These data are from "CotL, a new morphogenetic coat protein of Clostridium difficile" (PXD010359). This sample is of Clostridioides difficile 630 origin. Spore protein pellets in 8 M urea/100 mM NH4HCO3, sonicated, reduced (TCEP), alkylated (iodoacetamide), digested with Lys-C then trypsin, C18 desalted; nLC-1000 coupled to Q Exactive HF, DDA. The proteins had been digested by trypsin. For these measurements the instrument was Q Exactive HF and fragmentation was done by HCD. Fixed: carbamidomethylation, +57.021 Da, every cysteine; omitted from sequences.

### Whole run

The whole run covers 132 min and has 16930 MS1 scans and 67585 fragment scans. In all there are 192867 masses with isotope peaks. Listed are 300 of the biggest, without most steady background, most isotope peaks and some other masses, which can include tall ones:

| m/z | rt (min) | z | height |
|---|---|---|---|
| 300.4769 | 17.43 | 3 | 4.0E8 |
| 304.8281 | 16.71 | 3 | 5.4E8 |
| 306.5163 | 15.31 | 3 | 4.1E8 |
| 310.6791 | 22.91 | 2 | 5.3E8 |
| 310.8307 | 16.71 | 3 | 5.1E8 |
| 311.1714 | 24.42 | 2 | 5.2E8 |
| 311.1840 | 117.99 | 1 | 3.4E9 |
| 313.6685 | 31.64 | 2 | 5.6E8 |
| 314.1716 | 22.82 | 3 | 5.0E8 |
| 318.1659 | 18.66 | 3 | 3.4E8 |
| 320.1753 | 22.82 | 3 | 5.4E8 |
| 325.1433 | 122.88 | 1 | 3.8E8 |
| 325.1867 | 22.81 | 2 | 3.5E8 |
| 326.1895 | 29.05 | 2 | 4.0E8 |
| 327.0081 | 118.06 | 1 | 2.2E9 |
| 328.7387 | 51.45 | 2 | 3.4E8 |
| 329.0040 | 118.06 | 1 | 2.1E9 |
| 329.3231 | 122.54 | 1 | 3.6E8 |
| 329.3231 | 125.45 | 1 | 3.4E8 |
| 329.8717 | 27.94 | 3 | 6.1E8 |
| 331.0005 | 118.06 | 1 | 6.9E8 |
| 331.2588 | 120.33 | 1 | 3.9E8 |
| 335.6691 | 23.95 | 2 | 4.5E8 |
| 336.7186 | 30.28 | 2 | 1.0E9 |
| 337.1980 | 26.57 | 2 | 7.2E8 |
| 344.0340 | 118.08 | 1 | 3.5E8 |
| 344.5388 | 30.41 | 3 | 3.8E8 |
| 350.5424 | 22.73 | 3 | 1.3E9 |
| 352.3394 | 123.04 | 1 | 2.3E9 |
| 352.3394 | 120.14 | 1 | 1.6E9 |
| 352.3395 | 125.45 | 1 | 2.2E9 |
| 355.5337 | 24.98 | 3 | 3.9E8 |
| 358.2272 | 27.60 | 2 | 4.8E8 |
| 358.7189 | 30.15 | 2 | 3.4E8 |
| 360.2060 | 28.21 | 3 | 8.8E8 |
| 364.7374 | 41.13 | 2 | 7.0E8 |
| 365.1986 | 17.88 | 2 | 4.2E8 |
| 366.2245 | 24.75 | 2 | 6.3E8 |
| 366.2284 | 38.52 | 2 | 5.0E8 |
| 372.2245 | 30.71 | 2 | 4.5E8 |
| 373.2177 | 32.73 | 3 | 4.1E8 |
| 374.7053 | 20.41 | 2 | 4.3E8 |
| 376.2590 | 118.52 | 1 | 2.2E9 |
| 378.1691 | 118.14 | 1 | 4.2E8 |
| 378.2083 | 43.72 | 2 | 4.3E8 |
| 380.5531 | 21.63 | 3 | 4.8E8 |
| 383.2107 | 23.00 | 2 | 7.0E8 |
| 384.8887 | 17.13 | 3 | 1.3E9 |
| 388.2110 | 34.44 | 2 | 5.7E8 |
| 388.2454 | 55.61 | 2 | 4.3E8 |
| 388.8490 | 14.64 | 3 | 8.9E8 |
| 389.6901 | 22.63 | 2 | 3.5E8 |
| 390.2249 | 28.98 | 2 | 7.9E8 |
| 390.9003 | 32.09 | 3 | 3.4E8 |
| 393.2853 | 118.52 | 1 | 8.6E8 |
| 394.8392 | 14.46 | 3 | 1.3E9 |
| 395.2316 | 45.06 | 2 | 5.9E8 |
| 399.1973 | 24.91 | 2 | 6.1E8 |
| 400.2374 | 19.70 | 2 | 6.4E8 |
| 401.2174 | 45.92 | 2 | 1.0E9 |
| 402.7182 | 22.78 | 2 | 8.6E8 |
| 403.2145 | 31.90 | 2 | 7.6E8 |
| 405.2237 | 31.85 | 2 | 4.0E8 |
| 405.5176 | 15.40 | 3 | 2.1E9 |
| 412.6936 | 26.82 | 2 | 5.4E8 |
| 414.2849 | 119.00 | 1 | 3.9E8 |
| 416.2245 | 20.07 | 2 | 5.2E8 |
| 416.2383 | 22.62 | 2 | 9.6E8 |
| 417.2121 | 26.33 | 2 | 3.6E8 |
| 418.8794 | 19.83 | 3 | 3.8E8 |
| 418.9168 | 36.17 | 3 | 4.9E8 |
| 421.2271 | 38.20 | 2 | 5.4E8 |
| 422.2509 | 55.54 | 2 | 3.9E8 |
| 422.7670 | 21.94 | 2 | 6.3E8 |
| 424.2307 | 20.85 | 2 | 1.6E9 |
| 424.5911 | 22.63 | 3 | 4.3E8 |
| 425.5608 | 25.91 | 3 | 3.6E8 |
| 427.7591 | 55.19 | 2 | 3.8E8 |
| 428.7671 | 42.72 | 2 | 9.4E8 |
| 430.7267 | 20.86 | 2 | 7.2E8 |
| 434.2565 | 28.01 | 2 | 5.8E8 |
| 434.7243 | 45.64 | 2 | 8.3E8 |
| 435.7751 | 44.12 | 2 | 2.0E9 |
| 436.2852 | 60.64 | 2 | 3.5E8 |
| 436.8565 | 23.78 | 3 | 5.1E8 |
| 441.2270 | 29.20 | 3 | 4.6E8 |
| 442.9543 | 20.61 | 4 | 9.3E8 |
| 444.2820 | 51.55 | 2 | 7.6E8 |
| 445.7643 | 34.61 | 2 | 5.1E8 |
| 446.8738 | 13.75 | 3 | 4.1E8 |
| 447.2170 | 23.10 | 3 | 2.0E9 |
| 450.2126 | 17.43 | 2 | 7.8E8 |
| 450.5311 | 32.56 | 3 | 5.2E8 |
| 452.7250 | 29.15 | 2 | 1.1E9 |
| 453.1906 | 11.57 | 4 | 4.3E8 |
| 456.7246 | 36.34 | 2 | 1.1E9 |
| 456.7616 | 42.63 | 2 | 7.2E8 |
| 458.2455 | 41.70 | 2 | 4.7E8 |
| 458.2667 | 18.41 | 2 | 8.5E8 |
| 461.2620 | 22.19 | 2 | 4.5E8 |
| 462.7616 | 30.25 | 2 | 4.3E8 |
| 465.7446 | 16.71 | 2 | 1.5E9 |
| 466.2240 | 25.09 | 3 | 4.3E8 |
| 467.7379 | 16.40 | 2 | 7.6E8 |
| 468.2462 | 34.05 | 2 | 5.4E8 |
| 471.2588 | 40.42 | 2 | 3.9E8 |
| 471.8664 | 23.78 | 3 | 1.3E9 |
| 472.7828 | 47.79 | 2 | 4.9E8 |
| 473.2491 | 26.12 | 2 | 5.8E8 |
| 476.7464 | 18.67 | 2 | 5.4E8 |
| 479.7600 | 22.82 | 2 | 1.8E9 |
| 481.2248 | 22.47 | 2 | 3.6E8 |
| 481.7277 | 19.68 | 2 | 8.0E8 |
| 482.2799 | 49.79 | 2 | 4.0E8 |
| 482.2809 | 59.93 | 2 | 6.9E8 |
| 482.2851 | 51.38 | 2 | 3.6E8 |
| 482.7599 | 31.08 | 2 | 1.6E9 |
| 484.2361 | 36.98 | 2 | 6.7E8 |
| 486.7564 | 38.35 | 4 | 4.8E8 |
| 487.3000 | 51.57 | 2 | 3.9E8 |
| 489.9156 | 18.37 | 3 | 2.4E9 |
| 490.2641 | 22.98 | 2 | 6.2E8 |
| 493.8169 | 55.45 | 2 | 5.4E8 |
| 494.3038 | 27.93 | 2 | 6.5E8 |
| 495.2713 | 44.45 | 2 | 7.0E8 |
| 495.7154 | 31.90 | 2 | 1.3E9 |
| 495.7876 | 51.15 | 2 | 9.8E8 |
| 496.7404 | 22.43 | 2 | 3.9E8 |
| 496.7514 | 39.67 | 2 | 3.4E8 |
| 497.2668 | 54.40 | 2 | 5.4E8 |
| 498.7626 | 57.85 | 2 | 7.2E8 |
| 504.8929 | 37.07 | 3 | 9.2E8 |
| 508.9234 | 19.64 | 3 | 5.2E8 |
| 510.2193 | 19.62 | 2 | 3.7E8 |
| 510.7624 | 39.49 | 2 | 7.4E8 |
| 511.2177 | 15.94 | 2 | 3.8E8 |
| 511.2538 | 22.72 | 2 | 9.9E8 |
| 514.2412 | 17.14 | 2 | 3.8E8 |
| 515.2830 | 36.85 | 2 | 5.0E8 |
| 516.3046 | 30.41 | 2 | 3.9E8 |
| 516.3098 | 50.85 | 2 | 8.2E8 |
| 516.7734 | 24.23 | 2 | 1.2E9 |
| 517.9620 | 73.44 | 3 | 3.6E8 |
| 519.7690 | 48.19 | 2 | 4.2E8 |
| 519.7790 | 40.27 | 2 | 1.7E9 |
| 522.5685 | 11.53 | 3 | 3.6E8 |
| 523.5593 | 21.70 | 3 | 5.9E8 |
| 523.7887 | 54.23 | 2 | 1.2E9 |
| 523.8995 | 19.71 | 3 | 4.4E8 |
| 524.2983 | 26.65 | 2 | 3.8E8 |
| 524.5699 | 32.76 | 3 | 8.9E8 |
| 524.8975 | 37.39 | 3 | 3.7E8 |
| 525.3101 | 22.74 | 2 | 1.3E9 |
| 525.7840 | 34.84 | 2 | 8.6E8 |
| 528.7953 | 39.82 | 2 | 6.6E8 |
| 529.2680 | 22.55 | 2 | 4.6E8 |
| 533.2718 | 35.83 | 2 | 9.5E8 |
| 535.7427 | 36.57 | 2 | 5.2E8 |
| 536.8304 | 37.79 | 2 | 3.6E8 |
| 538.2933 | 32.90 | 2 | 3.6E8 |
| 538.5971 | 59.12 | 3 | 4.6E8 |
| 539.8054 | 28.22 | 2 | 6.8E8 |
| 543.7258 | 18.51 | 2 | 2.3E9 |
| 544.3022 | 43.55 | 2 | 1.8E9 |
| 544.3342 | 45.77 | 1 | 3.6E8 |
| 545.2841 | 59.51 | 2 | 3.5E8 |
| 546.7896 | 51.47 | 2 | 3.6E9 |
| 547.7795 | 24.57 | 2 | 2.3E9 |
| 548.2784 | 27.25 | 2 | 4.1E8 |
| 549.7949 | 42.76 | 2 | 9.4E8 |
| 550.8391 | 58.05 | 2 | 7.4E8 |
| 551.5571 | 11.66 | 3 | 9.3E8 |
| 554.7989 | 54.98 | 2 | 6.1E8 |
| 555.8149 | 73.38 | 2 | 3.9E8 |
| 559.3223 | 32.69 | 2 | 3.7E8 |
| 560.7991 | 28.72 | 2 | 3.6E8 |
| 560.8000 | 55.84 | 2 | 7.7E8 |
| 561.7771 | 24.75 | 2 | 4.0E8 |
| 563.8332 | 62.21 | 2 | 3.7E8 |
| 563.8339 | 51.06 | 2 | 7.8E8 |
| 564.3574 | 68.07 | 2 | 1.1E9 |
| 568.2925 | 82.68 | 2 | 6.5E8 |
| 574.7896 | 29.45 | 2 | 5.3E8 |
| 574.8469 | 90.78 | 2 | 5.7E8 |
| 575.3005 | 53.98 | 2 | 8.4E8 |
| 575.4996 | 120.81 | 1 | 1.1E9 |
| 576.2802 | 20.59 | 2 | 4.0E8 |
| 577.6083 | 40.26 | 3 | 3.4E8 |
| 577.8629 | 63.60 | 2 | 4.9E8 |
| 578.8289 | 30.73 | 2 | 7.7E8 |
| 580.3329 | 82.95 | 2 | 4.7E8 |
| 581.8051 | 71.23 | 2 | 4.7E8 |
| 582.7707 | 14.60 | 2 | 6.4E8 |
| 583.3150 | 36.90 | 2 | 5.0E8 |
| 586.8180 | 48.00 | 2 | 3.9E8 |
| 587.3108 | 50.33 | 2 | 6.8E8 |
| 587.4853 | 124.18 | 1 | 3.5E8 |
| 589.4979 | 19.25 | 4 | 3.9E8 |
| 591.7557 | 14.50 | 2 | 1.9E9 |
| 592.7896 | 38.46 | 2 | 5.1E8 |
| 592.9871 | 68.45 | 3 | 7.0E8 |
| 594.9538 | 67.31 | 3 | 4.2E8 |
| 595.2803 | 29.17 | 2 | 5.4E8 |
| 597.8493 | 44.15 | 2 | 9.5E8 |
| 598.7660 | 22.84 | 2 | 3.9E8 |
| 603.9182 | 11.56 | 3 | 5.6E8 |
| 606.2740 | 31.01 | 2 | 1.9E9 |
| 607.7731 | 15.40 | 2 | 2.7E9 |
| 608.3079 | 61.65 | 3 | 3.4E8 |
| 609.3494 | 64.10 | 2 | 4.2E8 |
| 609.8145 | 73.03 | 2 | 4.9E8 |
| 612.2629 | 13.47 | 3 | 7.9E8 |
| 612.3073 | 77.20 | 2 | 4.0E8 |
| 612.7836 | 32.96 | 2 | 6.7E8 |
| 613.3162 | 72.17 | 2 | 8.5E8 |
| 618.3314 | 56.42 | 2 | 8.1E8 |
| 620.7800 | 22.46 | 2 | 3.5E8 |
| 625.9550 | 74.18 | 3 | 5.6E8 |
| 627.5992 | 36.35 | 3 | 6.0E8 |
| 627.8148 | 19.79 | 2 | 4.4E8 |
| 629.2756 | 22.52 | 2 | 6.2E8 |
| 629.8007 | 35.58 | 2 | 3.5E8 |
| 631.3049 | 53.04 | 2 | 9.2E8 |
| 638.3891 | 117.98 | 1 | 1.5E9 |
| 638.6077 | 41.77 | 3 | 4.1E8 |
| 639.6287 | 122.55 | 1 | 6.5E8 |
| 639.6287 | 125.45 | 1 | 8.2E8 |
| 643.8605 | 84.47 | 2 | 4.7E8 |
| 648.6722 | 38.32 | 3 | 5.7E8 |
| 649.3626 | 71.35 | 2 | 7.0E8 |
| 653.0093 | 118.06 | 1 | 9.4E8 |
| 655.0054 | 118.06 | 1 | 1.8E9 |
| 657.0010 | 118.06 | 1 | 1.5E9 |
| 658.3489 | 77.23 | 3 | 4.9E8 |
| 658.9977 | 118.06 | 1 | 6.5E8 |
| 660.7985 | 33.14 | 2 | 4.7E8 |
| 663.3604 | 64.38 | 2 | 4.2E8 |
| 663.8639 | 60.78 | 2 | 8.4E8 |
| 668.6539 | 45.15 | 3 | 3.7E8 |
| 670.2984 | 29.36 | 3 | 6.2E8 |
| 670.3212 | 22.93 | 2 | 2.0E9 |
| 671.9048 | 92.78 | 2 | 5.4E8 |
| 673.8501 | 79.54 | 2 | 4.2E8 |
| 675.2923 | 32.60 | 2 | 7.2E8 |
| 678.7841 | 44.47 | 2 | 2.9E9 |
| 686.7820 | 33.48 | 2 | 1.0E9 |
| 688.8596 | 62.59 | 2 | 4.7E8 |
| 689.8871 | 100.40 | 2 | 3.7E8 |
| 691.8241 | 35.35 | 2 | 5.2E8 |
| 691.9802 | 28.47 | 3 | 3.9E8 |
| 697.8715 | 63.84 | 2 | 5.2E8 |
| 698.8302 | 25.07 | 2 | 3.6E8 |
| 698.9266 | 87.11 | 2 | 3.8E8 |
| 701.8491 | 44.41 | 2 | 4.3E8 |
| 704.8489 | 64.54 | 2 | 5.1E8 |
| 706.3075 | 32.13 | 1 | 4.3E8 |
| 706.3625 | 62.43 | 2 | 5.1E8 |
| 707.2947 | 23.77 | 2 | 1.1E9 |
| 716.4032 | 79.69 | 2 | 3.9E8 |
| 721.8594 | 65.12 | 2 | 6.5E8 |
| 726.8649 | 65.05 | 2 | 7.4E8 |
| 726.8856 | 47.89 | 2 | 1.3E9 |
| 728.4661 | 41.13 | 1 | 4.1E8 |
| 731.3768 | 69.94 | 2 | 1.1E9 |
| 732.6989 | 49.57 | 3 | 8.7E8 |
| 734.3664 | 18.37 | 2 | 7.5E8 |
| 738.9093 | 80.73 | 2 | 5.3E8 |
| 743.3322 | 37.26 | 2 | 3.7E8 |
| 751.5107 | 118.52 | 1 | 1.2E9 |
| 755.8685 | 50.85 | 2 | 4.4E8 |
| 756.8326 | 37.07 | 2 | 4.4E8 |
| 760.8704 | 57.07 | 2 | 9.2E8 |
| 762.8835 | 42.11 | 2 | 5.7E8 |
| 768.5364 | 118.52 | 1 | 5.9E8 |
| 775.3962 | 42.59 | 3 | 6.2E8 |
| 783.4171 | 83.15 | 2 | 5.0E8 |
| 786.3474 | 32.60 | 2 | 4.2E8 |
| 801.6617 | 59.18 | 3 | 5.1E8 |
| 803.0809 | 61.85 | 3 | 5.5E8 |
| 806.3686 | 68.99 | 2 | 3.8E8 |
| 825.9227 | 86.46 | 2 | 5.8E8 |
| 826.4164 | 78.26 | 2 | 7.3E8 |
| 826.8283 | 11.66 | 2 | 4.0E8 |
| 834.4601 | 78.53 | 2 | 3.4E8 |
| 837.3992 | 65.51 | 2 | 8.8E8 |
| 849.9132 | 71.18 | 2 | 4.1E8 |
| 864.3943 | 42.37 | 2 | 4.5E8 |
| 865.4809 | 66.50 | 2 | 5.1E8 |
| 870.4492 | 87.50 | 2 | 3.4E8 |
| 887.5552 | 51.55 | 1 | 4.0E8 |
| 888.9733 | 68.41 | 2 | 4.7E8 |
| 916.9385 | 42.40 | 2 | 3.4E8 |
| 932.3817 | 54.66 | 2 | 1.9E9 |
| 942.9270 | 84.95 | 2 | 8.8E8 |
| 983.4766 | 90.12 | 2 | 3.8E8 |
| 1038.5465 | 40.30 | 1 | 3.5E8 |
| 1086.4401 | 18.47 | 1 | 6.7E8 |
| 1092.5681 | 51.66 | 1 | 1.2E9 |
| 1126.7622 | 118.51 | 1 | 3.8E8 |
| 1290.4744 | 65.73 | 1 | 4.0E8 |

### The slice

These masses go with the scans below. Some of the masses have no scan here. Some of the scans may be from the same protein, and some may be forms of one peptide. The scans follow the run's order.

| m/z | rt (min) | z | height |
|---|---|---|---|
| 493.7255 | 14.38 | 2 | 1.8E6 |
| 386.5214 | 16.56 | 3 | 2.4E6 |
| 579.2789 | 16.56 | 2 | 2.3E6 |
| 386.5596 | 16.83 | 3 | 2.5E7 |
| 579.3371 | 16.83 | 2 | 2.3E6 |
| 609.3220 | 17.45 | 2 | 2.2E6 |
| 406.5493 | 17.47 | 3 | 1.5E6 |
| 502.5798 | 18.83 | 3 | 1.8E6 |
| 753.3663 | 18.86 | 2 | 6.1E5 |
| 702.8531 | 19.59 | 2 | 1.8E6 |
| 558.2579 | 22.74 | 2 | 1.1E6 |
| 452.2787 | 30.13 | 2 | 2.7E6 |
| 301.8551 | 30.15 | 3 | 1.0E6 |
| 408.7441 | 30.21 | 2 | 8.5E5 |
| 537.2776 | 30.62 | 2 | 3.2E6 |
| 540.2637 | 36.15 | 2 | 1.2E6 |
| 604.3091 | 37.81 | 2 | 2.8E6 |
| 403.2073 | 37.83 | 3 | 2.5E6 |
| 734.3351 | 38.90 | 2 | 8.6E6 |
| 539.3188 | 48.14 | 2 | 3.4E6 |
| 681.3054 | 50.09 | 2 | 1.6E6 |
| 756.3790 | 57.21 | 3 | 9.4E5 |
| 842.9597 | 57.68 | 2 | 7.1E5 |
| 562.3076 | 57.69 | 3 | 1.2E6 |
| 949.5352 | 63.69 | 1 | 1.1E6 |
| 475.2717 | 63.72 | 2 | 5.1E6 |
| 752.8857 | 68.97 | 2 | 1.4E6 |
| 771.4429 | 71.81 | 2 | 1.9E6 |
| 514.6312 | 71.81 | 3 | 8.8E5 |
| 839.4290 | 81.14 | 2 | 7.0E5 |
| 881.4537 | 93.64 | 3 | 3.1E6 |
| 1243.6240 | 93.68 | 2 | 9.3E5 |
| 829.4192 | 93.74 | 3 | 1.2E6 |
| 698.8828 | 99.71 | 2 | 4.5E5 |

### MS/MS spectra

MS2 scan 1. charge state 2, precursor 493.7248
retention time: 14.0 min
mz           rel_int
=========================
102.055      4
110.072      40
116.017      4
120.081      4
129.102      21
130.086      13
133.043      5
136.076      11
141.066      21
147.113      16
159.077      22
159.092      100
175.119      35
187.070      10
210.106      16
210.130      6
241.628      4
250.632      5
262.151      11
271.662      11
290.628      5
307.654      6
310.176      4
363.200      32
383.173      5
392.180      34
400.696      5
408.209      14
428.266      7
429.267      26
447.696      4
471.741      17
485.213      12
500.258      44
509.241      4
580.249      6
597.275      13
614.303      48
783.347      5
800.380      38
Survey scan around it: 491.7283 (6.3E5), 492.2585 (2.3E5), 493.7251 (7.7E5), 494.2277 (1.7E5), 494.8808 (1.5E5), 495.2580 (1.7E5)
Best match: GEWNHTSR
Confidence: 0.99
Identified fragments:
imm. E	102.055
imm. H	110.072
a2+	159.077
imm. W	159.092
y1+	175.119
b2+	187.070
y4-H2O++	241.628
y4++	250.632
y2+	262.151
y5++	307.654
y3+	363.200
y6-NH3++	392.180
y6++	400.696
prec-NH3++	485.213
y4+	500.258
y5-NH3+	597.275
y5+	614.303
y6-NH3+	783.347
y6+	800.380

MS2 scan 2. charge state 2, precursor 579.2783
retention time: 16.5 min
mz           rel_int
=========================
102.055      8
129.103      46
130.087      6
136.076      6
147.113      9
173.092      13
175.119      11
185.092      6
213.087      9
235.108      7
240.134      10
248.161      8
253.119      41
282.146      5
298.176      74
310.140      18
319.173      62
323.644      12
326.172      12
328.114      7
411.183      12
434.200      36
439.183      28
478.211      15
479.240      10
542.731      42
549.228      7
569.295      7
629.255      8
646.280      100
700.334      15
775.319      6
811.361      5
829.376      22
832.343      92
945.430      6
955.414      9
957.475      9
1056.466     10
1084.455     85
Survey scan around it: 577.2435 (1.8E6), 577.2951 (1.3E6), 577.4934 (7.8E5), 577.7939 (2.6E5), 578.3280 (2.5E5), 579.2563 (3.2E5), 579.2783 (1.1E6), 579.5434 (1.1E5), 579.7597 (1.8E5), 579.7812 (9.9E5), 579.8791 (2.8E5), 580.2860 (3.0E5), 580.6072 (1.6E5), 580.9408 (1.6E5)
Best match: AEKEMASYTK
Confidence: 0.90
Identified fragments:
imm. E	102.055
y1-H2O+	129.103
y1-NH3+	130.087
imm. Y	136.076
y1+	147.113
a2+	173.092
y2+	248.161
y8++	479.240
y5+	569.295
y6+	700.334
y7-H2O+	811.361
y7+	829.376
y8+	957.475

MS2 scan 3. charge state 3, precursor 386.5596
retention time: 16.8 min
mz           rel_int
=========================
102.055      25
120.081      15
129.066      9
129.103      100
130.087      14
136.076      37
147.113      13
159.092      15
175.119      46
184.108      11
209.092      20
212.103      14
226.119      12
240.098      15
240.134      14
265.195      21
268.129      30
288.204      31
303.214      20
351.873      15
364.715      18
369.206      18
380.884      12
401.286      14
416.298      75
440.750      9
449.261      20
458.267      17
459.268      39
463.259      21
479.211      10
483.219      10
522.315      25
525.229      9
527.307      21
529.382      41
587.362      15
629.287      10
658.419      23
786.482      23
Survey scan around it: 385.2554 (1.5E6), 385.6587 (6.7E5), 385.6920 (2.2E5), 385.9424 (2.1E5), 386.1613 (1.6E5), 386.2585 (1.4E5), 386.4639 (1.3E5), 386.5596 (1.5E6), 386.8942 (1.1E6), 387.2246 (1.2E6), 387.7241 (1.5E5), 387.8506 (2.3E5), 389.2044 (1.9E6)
Best match: QKNEEIRLK
Confidence: 0.98
Identified fragments:
imm. E	102.055
y1-H2O+	129.103
y1-NH3+	130.087
y1+	147.113
b2-NH3+	240.134
y4++	265.195
prec-NH3+++	380.884
y3+	416.298
b4-NH3+	483.219
y4+	529.382
b5+	629.287
y5+	658.419

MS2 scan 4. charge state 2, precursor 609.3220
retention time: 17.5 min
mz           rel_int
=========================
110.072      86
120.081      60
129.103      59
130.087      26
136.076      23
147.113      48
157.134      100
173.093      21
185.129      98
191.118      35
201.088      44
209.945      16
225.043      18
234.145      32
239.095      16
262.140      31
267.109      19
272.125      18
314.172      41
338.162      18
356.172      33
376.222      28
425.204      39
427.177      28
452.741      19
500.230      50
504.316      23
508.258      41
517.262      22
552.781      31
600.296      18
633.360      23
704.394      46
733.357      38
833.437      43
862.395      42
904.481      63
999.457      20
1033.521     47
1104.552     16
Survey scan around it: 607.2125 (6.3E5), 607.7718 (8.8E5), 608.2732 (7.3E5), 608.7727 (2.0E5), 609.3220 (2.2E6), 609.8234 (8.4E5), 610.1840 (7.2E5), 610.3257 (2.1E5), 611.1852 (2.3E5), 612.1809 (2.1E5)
Best match: LAEAEAEKAASK
Confidence: 0.99
Identified fragments:
y1-H2O+	129.103
y1-NH3+	130.087
y1+	147.113
a2+	157.134
internal AE-CO	173.093
b2+	185.129
internal AE	201.088
y2+	234.145
internal AEA	272.125
b3+	314.172
y4+	376.222
y9++	452.741
y5+	504.316
y10-H2O++	508.258
y10++	517.262
y11++	552.781
y6+	633.360
y7+	704.394
y8+	833.437
y9+	904.481
y10+	1033.521
y11+	1104.552

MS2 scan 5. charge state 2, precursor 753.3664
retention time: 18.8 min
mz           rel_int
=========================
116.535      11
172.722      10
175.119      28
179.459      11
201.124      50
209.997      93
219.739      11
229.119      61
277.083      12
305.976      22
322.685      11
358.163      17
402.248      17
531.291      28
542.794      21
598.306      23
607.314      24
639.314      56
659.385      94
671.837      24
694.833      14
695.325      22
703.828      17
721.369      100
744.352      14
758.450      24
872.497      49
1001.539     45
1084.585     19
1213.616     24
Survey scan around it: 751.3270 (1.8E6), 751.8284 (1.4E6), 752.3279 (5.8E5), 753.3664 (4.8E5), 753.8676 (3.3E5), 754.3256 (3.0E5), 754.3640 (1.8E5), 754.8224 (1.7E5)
Best match: VEEM(ox)ENVKEQVR
Confidence: 0.99
Identified fragments:
y1+	175.119
a2+	201.124
b2+	229.119
b3+	358.163
y3+	402.248
y4+	531.291
y10-CH4SO++	607.314
y10++	639.314
y5+	659.385
y11-CH4SO++	671.837
y11-H2O++	694.833
y11-NH3++	695.325
y11++	703.828
prec-CH4SO++	721.369
y6+	758.450
y7+	872.497
y8+	1001.539
y9-CH4SO+	1084.585
y10-CH4SO+	1213.616

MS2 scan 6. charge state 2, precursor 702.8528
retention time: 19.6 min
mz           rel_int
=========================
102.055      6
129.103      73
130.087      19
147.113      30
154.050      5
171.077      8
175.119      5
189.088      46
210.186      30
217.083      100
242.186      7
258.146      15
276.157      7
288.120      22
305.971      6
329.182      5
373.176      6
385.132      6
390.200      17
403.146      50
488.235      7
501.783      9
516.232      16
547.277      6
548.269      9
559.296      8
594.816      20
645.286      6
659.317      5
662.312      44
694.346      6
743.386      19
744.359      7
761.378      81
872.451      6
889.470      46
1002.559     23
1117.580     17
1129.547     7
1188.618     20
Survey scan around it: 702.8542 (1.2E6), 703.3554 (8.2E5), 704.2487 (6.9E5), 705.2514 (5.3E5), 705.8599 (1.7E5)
Best match: SEADLKVNSANEK
Confidence: 0.99
Identified fragments:
imm. E	102.055
y1-H2O+	129.103
y1-NH3+	130.087
y1+	147.113
a2+	189.088
b2+	217.083
internal LK	242.186
y2-H2O+	258.146
y2+	276.157
b3+	288.120
y3-NH3+	373.176
b4-H2O+	385.132
y3+	390.200
b4+	403.146
a5+	488.235
y9++	501.783
b5+	516.232
y5+	548.269
y10++	559.296
y11++	594.816
y6-NH3+	645.286
y6+	662.312
prec-NH3++	694.346
b7+	743.386
y7-NH3+	744.359
y7+	761.378
y8-NH3+	872.451
y8+	889.470
y9+	1002.559
y10+	1117.580
b11+	1129.547
y11+	1188.618

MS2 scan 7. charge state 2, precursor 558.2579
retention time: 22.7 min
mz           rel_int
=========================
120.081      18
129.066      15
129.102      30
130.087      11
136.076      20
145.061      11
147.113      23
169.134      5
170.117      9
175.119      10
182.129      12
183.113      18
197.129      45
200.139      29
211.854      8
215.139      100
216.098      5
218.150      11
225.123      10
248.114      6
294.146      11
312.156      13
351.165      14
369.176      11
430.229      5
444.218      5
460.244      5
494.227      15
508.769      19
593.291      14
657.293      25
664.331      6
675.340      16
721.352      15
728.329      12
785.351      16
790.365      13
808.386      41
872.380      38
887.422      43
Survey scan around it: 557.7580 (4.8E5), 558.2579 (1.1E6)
Best match: EISGAYM(ox)EAK with an M+1 precursor
Confidence: 0.99
Identified fragments:
internal GA	129.066
y1-H2O+	129.102
y1-NH3+	130.087
imm. Y	136.076
internal SG	145.061
y1+	147.113
y2-H2O+	200.139
a2+	215.139
internal SGA	216.098
y2+	218.150
b2-H2O+	225.123
b3-H2O+	312.156
b4-H2O+	369.176
y4-CH4SO+	430.229
y4+	494.227
y5-CH4SO+	593.291
y5+	657.293
y6-CH4SO+	664.331
y7-CH4SO+	721.352
y6+	728.329
y7+	785.351
y8-CH4SO+	808.386
y8+	872.380

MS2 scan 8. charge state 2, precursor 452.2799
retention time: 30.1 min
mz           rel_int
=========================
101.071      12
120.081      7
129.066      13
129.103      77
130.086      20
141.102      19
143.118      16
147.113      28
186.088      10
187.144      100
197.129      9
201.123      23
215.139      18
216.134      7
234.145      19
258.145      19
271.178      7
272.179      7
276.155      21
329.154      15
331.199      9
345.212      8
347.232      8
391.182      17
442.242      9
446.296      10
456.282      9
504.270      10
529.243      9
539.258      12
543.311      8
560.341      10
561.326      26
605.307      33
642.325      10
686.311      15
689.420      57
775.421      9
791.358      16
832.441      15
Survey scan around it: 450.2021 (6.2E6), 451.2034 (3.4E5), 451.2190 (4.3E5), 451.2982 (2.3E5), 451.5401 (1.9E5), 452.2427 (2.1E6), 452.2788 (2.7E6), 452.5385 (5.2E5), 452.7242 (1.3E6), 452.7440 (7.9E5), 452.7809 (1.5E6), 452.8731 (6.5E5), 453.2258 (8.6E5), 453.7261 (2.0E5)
Best match: TLKDVLSK
Confidence: 0.99
Identified fragments:
y1-H2O+	129.103
y1-NH3+	130.086
y1+	147.113
a2+	187.144
b2-H2O+	197.129
internal LS	201.123
b2+	215.139
y2-H2O+	216.134
y2+	234.145
y6++	345.212
y3+	347.232
y4+	446.296
internal LKDV	456.282
y5-H2O+	543.311
y5+	561.326
y6+	689.420
Another precursor seems to contribute: AGGLTIDEK/2 at m/z 452.24, with b2+ 129.066, b3+ 186.088, y2+ 276.155, y3+ 391.182, y4+ 504.270, y7+ 775.421, y8+ 832.441

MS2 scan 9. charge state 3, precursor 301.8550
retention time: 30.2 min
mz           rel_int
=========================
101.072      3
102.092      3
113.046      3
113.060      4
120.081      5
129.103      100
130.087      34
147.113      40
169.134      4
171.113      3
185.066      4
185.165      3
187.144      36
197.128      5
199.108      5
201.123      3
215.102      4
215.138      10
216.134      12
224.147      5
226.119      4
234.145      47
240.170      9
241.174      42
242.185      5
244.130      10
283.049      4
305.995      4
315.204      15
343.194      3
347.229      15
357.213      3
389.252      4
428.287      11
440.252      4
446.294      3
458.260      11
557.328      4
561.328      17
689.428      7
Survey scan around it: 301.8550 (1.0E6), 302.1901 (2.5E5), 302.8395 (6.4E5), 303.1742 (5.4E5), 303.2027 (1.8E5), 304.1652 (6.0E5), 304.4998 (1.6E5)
The same neutral mass as scan 8, in a different charge state and at about the same time. Recurring here: scan 8's b2+, y1+, y2+, y3+, y4+, y5+ and y6+.
Best match: TLKDVLSK
Confidence: 0.99
Identified fragments:
y1-H2O+	129.103
y1-NH3+	130.087
y1+	147.113
a2+	187.144
b2-H2O+	197.128
internal LS	201.123
internal DV	215.102
b2+	215.138
y2-H2O+	216.134
y2+	234.145
internal LK	242.185
internal KD	244.130
y3+	347.229
internal LKD	357.213
y4-H2O+	428.287
b4-H2O+	440.252
y4+	446.294
b4+	458.260
b5+	557.328
y5+	561.328
y6+	689.428

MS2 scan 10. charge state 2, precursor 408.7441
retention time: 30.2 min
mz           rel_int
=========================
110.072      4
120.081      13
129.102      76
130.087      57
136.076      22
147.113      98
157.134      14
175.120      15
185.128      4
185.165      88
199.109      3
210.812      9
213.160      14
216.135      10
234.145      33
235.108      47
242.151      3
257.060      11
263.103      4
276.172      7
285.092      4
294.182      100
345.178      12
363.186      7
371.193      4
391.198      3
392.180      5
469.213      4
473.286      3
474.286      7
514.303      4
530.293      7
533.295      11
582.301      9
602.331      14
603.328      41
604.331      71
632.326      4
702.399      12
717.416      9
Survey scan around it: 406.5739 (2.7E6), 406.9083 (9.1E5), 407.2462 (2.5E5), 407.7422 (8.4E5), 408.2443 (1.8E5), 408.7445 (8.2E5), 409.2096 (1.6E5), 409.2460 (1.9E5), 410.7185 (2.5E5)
Best match: VIAGLESK
Confidence: 0.95
Identified fragments:
y1-H2O+	129.102
y1-NH3+	130.087
y1+	147.113
internal IA-CO	157.134
internal IA	185.128
a2+	185.165
b2+	213.160
y2-H2O+	216.135
y2+	234.145
internal IAG	242.151
y3-H2O+	345.178
y3+	363.186
internal AGLE	371.193
y5+	533.295
y6+	604.331
y7+	717.416

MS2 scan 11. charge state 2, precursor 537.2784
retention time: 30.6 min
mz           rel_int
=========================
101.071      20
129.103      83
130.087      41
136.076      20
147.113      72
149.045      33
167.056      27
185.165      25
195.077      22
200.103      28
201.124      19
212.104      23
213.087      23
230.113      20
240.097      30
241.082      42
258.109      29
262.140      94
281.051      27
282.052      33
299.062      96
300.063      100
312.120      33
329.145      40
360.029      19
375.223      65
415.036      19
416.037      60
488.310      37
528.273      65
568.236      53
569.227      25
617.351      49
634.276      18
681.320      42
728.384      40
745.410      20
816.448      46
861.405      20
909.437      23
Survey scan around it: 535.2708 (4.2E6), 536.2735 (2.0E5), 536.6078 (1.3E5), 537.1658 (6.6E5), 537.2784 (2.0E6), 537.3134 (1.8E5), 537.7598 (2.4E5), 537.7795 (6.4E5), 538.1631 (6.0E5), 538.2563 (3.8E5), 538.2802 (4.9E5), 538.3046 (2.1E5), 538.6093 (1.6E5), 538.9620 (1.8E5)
Best match: QEAQEILDK
Confidence: 0.99
Identified fragments:
a1+	101.071
y1-H2O+	129.103
y1-NH3+	130.087
y1+	147.113
internal AQ	200.103
a2+	230.113
b2-H2O+	240.097
b2-NH3+	241.082
b2+	258.109
y2+	262.140
b3-NH3+	312.120
b3+	329.145
y3+	375.223
y4+	488.310
prec-H2O++	528.273
b5-H2O+	568.236
y5+	617.351
b6-H2O+	681.320
y6-NH3+	728.384
y6+	745.410
y7+	816.448
b8-H2O+	909.437

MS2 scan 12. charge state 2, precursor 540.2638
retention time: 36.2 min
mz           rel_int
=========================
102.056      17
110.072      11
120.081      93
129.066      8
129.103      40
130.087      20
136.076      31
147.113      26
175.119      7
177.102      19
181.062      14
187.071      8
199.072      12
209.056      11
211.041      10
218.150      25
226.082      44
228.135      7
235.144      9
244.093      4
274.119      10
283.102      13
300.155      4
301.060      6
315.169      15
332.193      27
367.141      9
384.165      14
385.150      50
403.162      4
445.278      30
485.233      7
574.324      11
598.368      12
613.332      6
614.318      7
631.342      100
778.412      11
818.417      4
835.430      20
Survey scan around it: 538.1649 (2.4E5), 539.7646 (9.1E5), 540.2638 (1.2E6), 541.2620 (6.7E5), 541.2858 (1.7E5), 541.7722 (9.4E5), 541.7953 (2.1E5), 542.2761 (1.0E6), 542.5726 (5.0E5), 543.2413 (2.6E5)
Best match: ENGFGELNAK with an M+1 precursor
Confidence: 0.99
Identified fragments:
a1+	102.056
imm. F	120.081
y1-H2O+	129.103
y1-NH3+	130.087
y1+	147.113
internal GE	187.071
y2+	218.150
b2-H2O+	226.082
internal LN	228.135
b2+	244.093
b3-H2O+	283.102
internal GEL	300.155
y3-NH3+	315.169
y3+	332.193
y4+	445.278
y5+	574.324
y6-H2O+	613.332
y6-NH3+	614.318
y6+	631.342
y7+	778.412
y8+	835.430

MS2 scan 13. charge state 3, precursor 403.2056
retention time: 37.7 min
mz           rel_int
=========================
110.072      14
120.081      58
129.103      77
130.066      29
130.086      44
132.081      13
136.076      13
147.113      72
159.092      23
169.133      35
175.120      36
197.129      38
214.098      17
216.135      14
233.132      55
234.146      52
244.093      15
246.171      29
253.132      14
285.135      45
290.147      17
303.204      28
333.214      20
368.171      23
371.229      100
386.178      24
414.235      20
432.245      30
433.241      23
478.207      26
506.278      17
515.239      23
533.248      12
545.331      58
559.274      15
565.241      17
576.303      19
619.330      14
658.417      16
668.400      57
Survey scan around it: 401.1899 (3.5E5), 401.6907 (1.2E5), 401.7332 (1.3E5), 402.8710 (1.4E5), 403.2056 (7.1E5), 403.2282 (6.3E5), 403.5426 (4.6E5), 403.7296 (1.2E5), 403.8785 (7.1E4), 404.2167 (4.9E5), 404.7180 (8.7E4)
Best match: FHTFVNEVSK
Confidence: 0.90
Identified fragments:
imm. H	110.072
imm. F	120.081
y1-H2O+	129.103
y1-NH3+	130.086
y1+	147.113
y2-H2O+	216.135
y2+	234.146
b2+	285.135
y3+	333.214
b3-H2O+	368.171
b3+	386.178
b4-H2O+	515.239
b4+	533.248
y5-NH3+	559.274
y5+	576.303

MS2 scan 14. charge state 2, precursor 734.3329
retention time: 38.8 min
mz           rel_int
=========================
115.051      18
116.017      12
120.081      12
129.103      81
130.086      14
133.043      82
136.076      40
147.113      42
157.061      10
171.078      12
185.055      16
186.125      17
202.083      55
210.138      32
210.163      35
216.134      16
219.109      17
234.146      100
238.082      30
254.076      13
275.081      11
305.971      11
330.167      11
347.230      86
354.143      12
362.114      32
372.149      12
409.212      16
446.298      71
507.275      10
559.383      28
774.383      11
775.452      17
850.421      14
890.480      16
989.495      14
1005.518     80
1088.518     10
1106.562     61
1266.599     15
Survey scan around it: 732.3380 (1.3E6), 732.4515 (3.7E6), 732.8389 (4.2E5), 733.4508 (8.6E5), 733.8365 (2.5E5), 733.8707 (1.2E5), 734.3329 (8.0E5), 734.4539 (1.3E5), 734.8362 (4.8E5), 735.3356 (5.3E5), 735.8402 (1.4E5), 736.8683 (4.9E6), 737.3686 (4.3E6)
Best match: SNCTDDSEIVLSK
Confidence: 0.99
Identified fragments:
y1-H2O+	129.103
y1-NH3+	130.086
imm. C(cam)	133.043
y1+	147.113
b2-NH3+	185.055
b2+	202.083
y2-H2O+	216.134
y2+	234.146
internal NC	275.081
internal SEI	330.167
y3+	347.230
b3+	362.114
y4+	446.298
y5+	559.383
y7+	775.452
y8+	890.480
y9+	1005.518
y10+	1106.562
y11+	1266.599

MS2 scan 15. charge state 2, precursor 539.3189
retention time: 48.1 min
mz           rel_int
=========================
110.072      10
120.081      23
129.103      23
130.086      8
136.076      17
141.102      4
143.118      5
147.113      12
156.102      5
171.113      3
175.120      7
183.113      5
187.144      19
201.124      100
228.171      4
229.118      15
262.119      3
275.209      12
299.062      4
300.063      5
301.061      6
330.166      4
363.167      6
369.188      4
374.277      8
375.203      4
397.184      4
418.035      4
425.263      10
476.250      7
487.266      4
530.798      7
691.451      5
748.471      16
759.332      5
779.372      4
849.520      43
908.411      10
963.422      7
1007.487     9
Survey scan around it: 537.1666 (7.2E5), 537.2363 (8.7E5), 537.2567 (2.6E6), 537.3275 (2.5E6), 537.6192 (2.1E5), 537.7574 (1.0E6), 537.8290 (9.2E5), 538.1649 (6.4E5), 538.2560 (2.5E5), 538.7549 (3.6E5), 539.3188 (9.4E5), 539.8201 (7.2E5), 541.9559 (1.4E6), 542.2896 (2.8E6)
Best match: DITGGFIVKK
Confidence: 0.99
Identified fragments:
imm. F	120.081
y1-H2O+	129.103
y1-NH3+	130.086
y1+	147.113
a2+	201.124
internal VK	228.171
b2+	229.118
internal GGF	262.119
y2+	275.209
b3+	330.166
internal TGGF	363.167
y3+	374.277
internal GGFI	375.203
y8++	425.263
y6+	691.451
y7+	748.471
y8+	849.520

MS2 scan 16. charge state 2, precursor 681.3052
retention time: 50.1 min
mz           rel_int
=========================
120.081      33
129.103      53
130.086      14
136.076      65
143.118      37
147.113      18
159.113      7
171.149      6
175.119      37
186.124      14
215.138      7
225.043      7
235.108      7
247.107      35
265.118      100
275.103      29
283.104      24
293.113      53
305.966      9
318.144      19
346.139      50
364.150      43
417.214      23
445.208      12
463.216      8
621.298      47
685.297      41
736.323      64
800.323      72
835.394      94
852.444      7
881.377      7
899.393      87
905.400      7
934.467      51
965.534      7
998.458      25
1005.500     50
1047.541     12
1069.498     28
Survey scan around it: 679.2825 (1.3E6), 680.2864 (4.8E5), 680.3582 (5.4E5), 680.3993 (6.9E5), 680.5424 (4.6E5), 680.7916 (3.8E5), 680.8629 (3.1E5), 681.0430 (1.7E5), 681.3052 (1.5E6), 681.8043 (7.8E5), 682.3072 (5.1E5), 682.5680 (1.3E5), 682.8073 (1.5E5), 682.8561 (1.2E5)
Best match: EYAVVDSM(ox)FER
Confidence: 0.99
Identified fragments:
imm. F	120.081
imm. Y	136.076
y1+	175.119
internal YA	235.108
a2+	265.118
b2-H2O+	275.103
b2+	293.113
b3-H2O+	346.139
b3+	364.150
b4-H2O+	445.208
b4+	463.216
y5-CH4SO+	621.298
y5+	685.297
y6-CH4SO+	736.323
y6+	800.323
y7-CH4SO+	835.394
y7-H2O+	881.377
y7+	899.393
y8-CH4SO+	934.467
y8+	998.458
y9-CH4SO+	1005.500
y9+	1069.498

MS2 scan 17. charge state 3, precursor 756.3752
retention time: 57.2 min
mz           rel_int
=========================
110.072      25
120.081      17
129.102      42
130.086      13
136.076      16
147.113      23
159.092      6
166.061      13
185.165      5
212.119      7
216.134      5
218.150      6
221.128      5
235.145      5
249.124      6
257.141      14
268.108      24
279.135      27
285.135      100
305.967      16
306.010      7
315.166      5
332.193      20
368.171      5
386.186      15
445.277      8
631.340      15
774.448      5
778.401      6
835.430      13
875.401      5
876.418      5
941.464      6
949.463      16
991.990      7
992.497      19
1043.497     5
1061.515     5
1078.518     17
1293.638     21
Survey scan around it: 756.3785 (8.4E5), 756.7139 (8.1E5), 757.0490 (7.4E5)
Compared with scan 13, this peptide measures about 1059.51 Da heavier. The peaks in common include that scan's b2+, b3+ and y1+. Shifted by that mass: that scan's y2+ to 1293.638 (y12+ here).
Best match: FHTFVNEVSKENGFGELNAK
Confidence: 0.99
Identified fragments:
imm. H	110.072
imm. F	120.081
y1-H2O+	129.102
y1-NH3+	130.086
y1+	147.113
internal SK	216.134
y2+	218.150
internal TF-CO	221.128
internal TF	249.124
a2+	257.141
b2+	285.135
y3-NH3+	315.166
y3+	332.193
b3-H2O+	368.171
b3+	386.186
y4+	445.277
y6+	631.340
y7+	778.401
y8+	835.430
b7+	875.401
y17++	941.464
y9+	949.463
y18++	991.990
b9-H2O+	1043.497
b9+	1061.515
y10+	1078.518
y12+	1293.638

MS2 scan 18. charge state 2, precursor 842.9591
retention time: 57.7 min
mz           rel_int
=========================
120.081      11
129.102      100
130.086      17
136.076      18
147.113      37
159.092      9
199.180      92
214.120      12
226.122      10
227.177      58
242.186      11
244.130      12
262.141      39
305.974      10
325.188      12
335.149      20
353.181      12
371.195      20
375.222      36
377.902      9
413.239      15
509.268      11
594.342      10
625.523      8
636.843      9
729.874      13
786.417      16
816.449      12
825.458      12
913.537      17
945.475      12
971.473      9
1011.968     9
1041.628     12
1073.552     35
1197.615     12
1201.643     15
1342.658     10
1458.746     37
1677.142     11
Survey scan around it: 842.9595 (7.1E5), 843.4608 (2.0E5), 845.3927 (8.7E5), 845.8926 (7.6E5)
Compared with scan 11, this peptide measures about 611.36 Da heavier. The peaks in common include that scan's y1+, y2+, y3+ and y7+.
Best match: IIADAKQEAQEILDK
Confidence: 0.99
Identified fragments:
y1-H2O+	129.102
y1-NH3+	130.086
y1+	147.113
a2+	199.180
b2+	227.177
y2-H2O+	244.130
y2+	262.141
internal QEI-H2O	353.181
internal QEI	371.195
y3+	375.222
b4+	413.239
y11++	636.843
y13++	729.874
y14++	786.417
y7+	816.449
y9+	1073.552
b11+	1197.615
y10+	1201.643
y13+	1458.746

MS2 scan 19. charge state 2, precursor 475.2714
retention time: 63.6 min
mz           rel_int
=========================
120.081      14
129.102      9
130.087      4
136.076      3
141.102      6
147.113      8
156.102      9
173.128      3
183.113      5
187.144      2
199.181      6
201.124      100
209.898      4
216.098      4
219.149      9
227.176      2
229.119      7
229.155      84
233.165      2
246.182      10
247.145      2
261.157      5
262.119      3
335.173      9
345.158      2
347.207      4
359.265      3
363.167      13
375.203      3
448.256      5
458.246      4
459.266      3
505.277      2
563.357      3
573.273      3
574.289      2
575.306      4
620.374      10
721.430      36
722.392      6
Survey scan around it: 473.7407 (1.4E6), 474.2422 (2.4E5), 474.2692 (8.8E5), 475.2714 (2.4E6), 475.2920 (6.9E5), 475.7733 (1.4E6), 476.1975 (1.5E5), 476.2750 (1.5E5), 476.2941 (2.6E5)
Against scan 15, the neutral mass is about 128.09 Da lighter. The peaks in common include that scan's b2+ and y1+. Moved by the same mass: that scan's y3+ to 246.182 (y2+ here), y6+ to 563.357 (y5+ here), y7+ to 620.374 (y6+ here), y8+ to 721.430 (y7+ here).
Best match: DITGGFIVK
Confidence: 0.99
Identified fragments:
imm. F	120.081
y1-H2O+	129.102
y1-NH3+	130.087
y1+	147.113
a2+	201.124
internal TGG	216.098
b2+	229.119
y2-NH3+	229.155
y2+	246.182
internal GGF	262.119
y3+	359.265
internal TGGF	363.167
internal GGFI	375.203
y5+	563.357
b6-H2O+	573.273
y6+	620.374
y7+	721.430

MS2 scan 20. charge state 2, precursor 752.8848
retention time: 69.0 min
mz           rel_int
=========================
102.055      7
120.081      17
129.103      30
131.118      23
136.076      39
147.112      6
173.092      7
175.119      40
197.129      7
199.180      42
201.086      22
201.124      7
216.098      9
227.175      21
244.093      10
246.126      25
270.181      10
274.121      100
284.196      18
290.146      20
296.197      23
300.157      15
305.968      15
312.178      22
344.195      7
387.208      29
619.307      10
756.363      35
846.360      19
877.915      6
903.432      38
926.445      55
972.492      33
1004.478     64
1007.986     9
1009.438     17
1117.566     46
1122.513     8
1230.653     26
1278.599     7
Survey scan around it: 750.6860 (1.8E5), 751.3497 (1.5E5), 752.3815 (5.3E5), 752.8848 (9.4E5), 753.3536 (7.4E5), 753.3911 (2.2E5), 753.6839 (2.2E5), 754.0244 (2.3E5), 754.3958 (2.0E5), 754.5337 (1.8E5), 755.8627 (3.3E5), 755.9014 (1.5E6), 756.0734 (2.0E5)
Best match: ICIITFHSLEDR with an M+1 precursor
Confidence: 0.90
Identified fragments:
imm. E	102.055
imm. F	120.081
y1+	175.119
internal II-CO	199.180
internal SL	201.124
internal II	227.175
a2+	246.126
b2+	274.121
y2+	290.146
b3+	387.208
y5+	619.307
y6+	756.363
y7+	903.432
b8+	972.492
y8+	1004.478
y9+	1117.566
y10+	1230.653

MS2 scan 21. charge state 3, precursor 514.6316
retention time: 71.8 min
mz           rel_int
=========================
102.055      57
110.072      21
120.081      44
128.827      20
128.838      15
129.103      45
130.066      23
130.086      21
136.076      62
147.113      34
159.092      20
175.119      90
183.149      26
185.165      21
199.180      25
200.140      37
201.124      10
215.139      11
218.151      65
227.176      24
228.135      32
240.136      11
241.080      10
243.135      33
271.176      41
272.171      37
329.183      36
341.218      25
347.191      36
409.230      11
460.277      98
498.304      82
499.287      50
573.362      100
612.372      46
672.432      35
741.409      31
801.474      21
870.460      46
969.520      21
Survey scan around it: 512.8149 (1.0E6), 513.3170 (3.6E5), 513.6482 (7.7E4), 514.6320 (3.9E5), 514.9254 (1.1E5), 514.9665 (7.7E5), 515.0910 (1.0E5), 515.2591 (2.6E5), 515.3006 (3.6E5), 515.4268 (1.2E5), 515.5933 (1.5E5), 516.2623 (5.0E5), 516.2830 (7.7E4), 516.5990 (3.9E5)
Best match: KQEILEEVILEAK
Confidence: 0.99
Identified fragments:
imm. E	102.055
y1-H2O+	129.103
y1-NH3+	130.086
y1+	147.113
internal IL-CO	199.180
y2-H2O+	200.140
y2-NH3+	201.124
internal EI-CO	215.139
y2+	218.151
internal IL	227.176
b2-NH3+	240.136
internal EI	243.135
y3-H2O+	329.183
y3+	347.191
y4+	460.277
b4+	499.287
y5+	573.362
b5+	612.372
y6+	672.432
b6+	741.409
y7+	801.474
b7+	870.460
b8+	969.520

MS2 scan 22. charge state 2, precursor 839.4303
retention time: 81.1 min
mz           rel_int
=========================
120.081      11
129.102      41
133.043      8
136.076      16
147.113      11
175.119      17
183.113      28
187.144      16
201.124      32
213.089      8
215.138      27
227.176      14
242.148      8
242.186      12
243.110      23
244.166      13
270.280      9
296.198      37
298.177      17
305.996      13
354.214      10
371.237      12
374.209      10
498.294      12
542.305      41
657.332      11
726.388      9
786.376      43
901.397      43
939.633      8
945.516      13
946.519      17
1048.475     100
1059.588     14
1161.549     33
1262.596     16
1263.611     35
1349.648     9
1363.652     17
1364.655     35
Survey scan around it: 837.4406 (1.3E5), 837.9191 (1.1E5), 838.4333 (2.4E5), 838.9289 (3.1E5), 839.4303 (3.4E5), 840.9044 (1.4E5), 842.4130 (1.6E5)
Best match: VTLTTIFDEDGNPVR with an M+1 precursor
Confidence: 0.99
Identified fragments:
imm. F	120.081
y1+	175.119
b2-H2O+	183.113
internal TL-CO	187.144
b2+	201.124
internal TL	215.138
b3-H2O+	296.198
y3-NH3+	354.214
y3+	371.237
b5-H2O+	498.294
y5+	542.305
y6+	657.332
y7+	786.376
y8+	901.397
y9+	1048.475
y10+	1161.549
y11+	1262.596
y12+	1363.652
y12+ iso1	1364.655

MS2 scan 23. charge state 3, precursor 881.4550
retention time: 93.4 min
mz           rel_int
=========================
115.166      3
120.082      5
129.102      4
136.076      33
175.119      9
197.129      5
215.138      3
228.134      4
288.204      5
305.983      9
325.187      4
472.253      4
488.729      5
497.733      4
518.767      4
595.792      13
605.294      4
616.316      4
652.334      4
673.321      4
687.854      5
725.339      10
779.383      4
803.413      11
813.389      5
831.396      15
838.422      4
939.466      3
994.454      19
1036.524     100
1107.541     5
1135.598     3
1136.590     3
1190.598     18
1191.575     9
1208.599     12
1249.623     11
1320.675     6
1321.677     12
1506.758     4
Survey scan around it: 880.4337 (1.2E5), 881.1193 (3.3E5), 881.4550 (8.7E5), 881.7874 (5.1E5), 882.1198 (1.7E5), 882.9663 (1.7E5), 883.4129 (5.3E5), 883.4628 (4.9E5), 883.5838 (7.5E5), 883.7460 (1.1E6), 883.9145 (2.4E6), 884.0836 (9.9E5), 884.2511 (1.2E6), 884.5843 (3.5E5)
Best match: RLGGSSDASYLTIANVPTICSFGVR with an M+1 precursor
Confidence: 0.99
Identified fragments:
imm. F	120.082
imm. Y	136.076
y1+	175.119
internal VP	197.129
internal LT	215.138
internal LGG	228.134
b10-H2O++	488.729
b10++	497.733
y9++	518.767
b12-H2O++	595.792
y11-H2O++	616.316
b13-H2O++	652.334
b7+	673.321
b14-H2O++	687.854
y6+	725.339
b16++	803.413
b9-H2O+	813.389
b9+	831.396
y7+	838.422
y8+	939.466
b10+	994.454
y9+	1036.524
b11+	1107.541
y10+	1135.598
b12-NH3+	1191.575
b12+	1208.599
y11+	1249.623
y12+	1320.675
b13+	1321.677
b15+	1506.758

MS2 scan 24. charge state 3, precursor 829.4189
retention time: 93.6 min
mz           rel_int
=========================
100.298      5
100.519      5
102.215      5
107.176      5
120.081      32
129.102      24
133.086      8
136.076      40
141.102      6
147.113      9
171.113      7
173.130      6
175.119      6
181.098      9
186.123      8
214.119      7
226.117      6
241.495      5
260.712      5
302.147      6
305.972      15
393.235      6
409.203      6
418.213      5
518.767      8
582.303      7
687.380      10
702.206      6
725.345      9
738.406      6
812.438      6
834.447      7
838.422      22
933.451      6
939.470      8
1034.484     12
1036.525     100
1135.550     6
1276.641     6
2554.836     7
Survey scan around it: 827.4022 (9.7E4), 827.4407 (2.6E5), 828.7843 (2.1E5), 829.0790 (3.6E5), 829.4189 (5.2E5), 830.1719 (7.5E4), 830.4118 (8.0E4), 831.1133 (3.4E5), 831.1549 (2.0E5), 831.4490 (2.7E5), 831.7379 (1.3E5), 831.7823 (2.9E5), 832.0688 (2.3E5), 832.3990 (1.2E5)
Best match: LGGSSDASYLTIANVPTICSFGVR with an M+1 precursor
Confidence: 0.90
Identified fragments:
imm. F	120.081
imm. Y	136.076
b2+	171.113
y1+	175.119
internal NV-CO	186.123
internal NV	214.119
y9++	518.767
y6+	725.345
y7+	838.422
y8+	939.470
b11-H2O+	1034.484
y9+	1036.525

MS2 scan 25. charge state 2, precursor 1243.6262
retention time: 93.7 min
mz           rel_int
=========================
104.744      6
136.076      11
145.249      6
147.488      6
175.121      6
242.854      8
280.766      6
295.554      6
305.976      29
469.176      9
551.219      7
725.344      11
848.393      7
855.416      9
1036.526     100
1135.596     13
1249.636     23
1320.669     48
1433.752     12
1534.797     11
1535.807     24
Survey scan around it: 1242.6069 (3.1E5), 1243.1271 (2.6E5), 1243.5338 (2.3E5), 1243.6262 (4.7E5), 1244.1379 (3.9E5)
Best match: LGGSSDASYLTIANVPTICSFGVR with an M+1 precursor
Confidence: 0.90
Identified fragments:
imm. Y	136.076
y1+	175.121
y6+	725.344
y9+	1036.526
y10+	1135.596
y11+	1249.636
y12+	1320.669
y13+	1433.752
y14+	1534.797
y14+ iso1	1535.807

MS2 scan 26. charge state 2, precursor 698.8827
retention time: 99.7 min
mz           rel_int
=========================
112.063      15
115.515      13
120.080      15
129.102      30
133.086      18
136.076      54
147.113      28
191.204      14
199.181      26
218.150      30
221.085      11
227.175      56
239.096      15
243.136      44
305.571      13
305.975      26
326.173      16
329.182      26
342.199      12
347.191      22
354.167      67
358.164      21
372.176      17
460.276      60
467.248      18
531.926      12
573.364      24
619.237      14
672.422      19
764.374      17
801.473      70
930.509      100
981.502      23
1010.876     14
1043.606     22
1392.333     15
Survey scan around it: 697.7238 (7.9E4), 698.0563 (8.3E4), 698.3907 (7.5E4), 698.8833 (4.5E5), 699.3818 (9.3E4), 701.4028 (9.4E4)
Compared with scan 21, this peptide measures about 145.12 Da lighter. Recurring here: that scan's y1+, y2+, y3+, y4+, y5+, y6+ and y7+. Moved by the same mass: that scan's b4+ to 354.167 (b3+ here), b5+ to 467.248 (b4+ here).
Best match: (pyro)-QEILEEVILEAK
Confidence: 0.99
Identified fragments:
y1-H2O+	129.102
y1+	147.113
internal IL-CO	199.181
y2+	218.150
internal IL	227.175
internal EI	243.136
a3+	326.173
y3-H2O+	329.182
internal EVI	342.199
y3+	347.191
b3+	354.167
internal EEV	358.164
internal LEE	372.176
y4+	460.276
b4+	467.248
y5+	573.364
y6+	672.422
y7+	801.473
y8+	930.509
y9+	1043.606

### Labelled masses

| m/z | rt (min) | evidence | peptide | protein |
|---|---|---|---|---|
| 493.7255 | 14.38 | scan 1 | GEWNHTSR | Glutamate carboxypeptidase, M20 family (Q183Q5) |
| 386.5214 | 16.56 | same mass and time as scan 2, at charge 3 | AEKEMASYTK | atpE |
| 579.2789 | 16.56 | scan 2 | AEKEMASYTK | atpE |
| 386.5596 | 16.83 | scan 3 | QKNEEIRLK | Two-component sensor histidine kinase (Q187F1) |
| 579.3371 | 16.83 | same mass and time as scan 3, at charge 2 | QKNEEIRLK | Two-component sensor histidine kinase (Q187F1) |
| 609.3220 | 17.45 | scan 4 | LAEAEAEKAASK | atpE |
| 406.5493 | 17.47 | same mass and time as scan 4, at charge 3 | LAEAEAEKAASK | atpE |
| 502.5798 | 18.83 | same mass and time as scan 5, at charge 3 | VEEM(ox)ENVKEQVR | Glutamate carboxypeptidase, M20 family (Q183Q5) |
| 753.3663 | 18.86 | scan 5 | VEEM(ox)ENVKEQVR | Glutamate carboxypeptidase, M20 family (Q183Q5) |
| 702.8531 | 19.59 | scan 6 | SEADLKVNSANEK | atpE |
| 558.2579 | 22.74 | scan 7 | EISGAYM(ox)EAK with an M+1 precursor | atpE |
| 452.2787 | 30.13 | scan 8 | TLKDVLSK | atpE |
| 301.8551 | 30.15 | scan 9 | TLKDVLSK | atpE |
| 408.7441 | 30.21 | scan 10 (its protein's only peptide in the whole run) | VIAGLESK | ftsH (rests on one peptide) |
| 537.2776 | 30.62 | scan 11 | QEAQEILDK | atpE |
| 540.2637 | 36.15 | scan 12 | ENGFGELNAK with an M+1 precursor | Glutamate carboxypeptidase, M20 family (Q183Q5) |
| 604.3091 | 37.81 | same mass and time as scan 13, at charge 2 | FHTFVNEVSK | Glutamate carboxypeptidase, M20 family (Q183Q5) |
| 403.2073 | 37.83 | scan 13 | FHTFVNEVSK | Glutamate carboxypeptidase, M20 family (Q183Q5) |
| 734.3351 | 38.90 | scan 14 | SNCTDDSEIVLSK | atpE |
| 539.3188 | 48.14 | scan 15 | DITGGFIVKK | atpE |
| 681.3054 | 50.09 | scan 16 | EYAVVDSM(ox)FER | Glutamate carboxypeptidase, M20 family (Q183Q5) |
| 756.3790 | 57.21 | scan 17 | FHTFVNEVSKENGFGELNAK | Glutamate carboxypeptidase, M20 family (Q183Q5) |
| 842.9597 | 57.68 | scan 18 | IIADAKQEAQEILDK | atpE |
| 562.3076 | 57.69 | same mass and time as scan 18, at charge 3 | IIADAKQEAQEILDK | atpE |
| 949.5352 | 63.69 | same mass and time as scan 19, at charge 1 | DITGGFIVK | atpE |
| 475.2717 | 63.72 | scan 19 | DITGGFIVK | atpE |
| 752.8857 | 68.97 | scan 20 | ICIITFHSLEDR with an M+1 precursor | rsmH |
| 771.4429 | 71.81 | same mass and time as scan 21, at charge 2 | KQEILEEVILEAK | atpE |
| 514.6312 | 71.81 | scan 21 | KQEILEEVILEAK | atpE |
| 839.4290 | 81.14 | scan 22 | VTLTTIFDEDGNPVR with an M+1 precursor | Two-component sensor histidine kinase (Q187F1) |
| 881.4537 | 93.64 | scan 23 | RLGGSSDASYLTIANVPTICSFGVR with an M+1 precursor | Glutamate carboxypeptidase, M20 family (Q183Q5) |
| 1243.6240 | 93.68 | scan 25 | LGGSSDASYLTIANVPTICSFGVR with an M+1 precursor | Glutamate carboxypeptidase, M20 family (Q183Q5) |
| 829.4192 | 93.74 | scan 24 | LGGSSDASYLTIANVPTICSFGVR with an M+1 precursor | Glutamate carboxypeptidase, M20 family (Q183Q5) |
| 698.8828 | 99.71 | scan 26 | (pyro)-QEILEEVILEAK | atpE |

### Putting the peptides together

- Scans 1, 5, 12, 13, 16, 17, 23, 24 and 25: 8 peptides of Glutamate carboxypeptidase, M20 family (CD630_28220, Q183Q5). These scans cover residues 267-278 and 311-374 of its 390 residues.
- Scans 2, 4, 6, 7, 8, 9, 11, 14, 15, 18, 19, 21 and 26: 12 peptides of V-type ATP synthase subunit E (atpE, Q184F0). These scans cover residues 11-25, 28-72, 79-91, 113-125, 130-137 and 148-157 of its 187 residues.
- Scans 3 and 22: 2 peptides of Two-component sensor histidine kinase (CD630_18410, Q187F1). These scans cover residues 674-688 and 835-843 of its 1145 residues.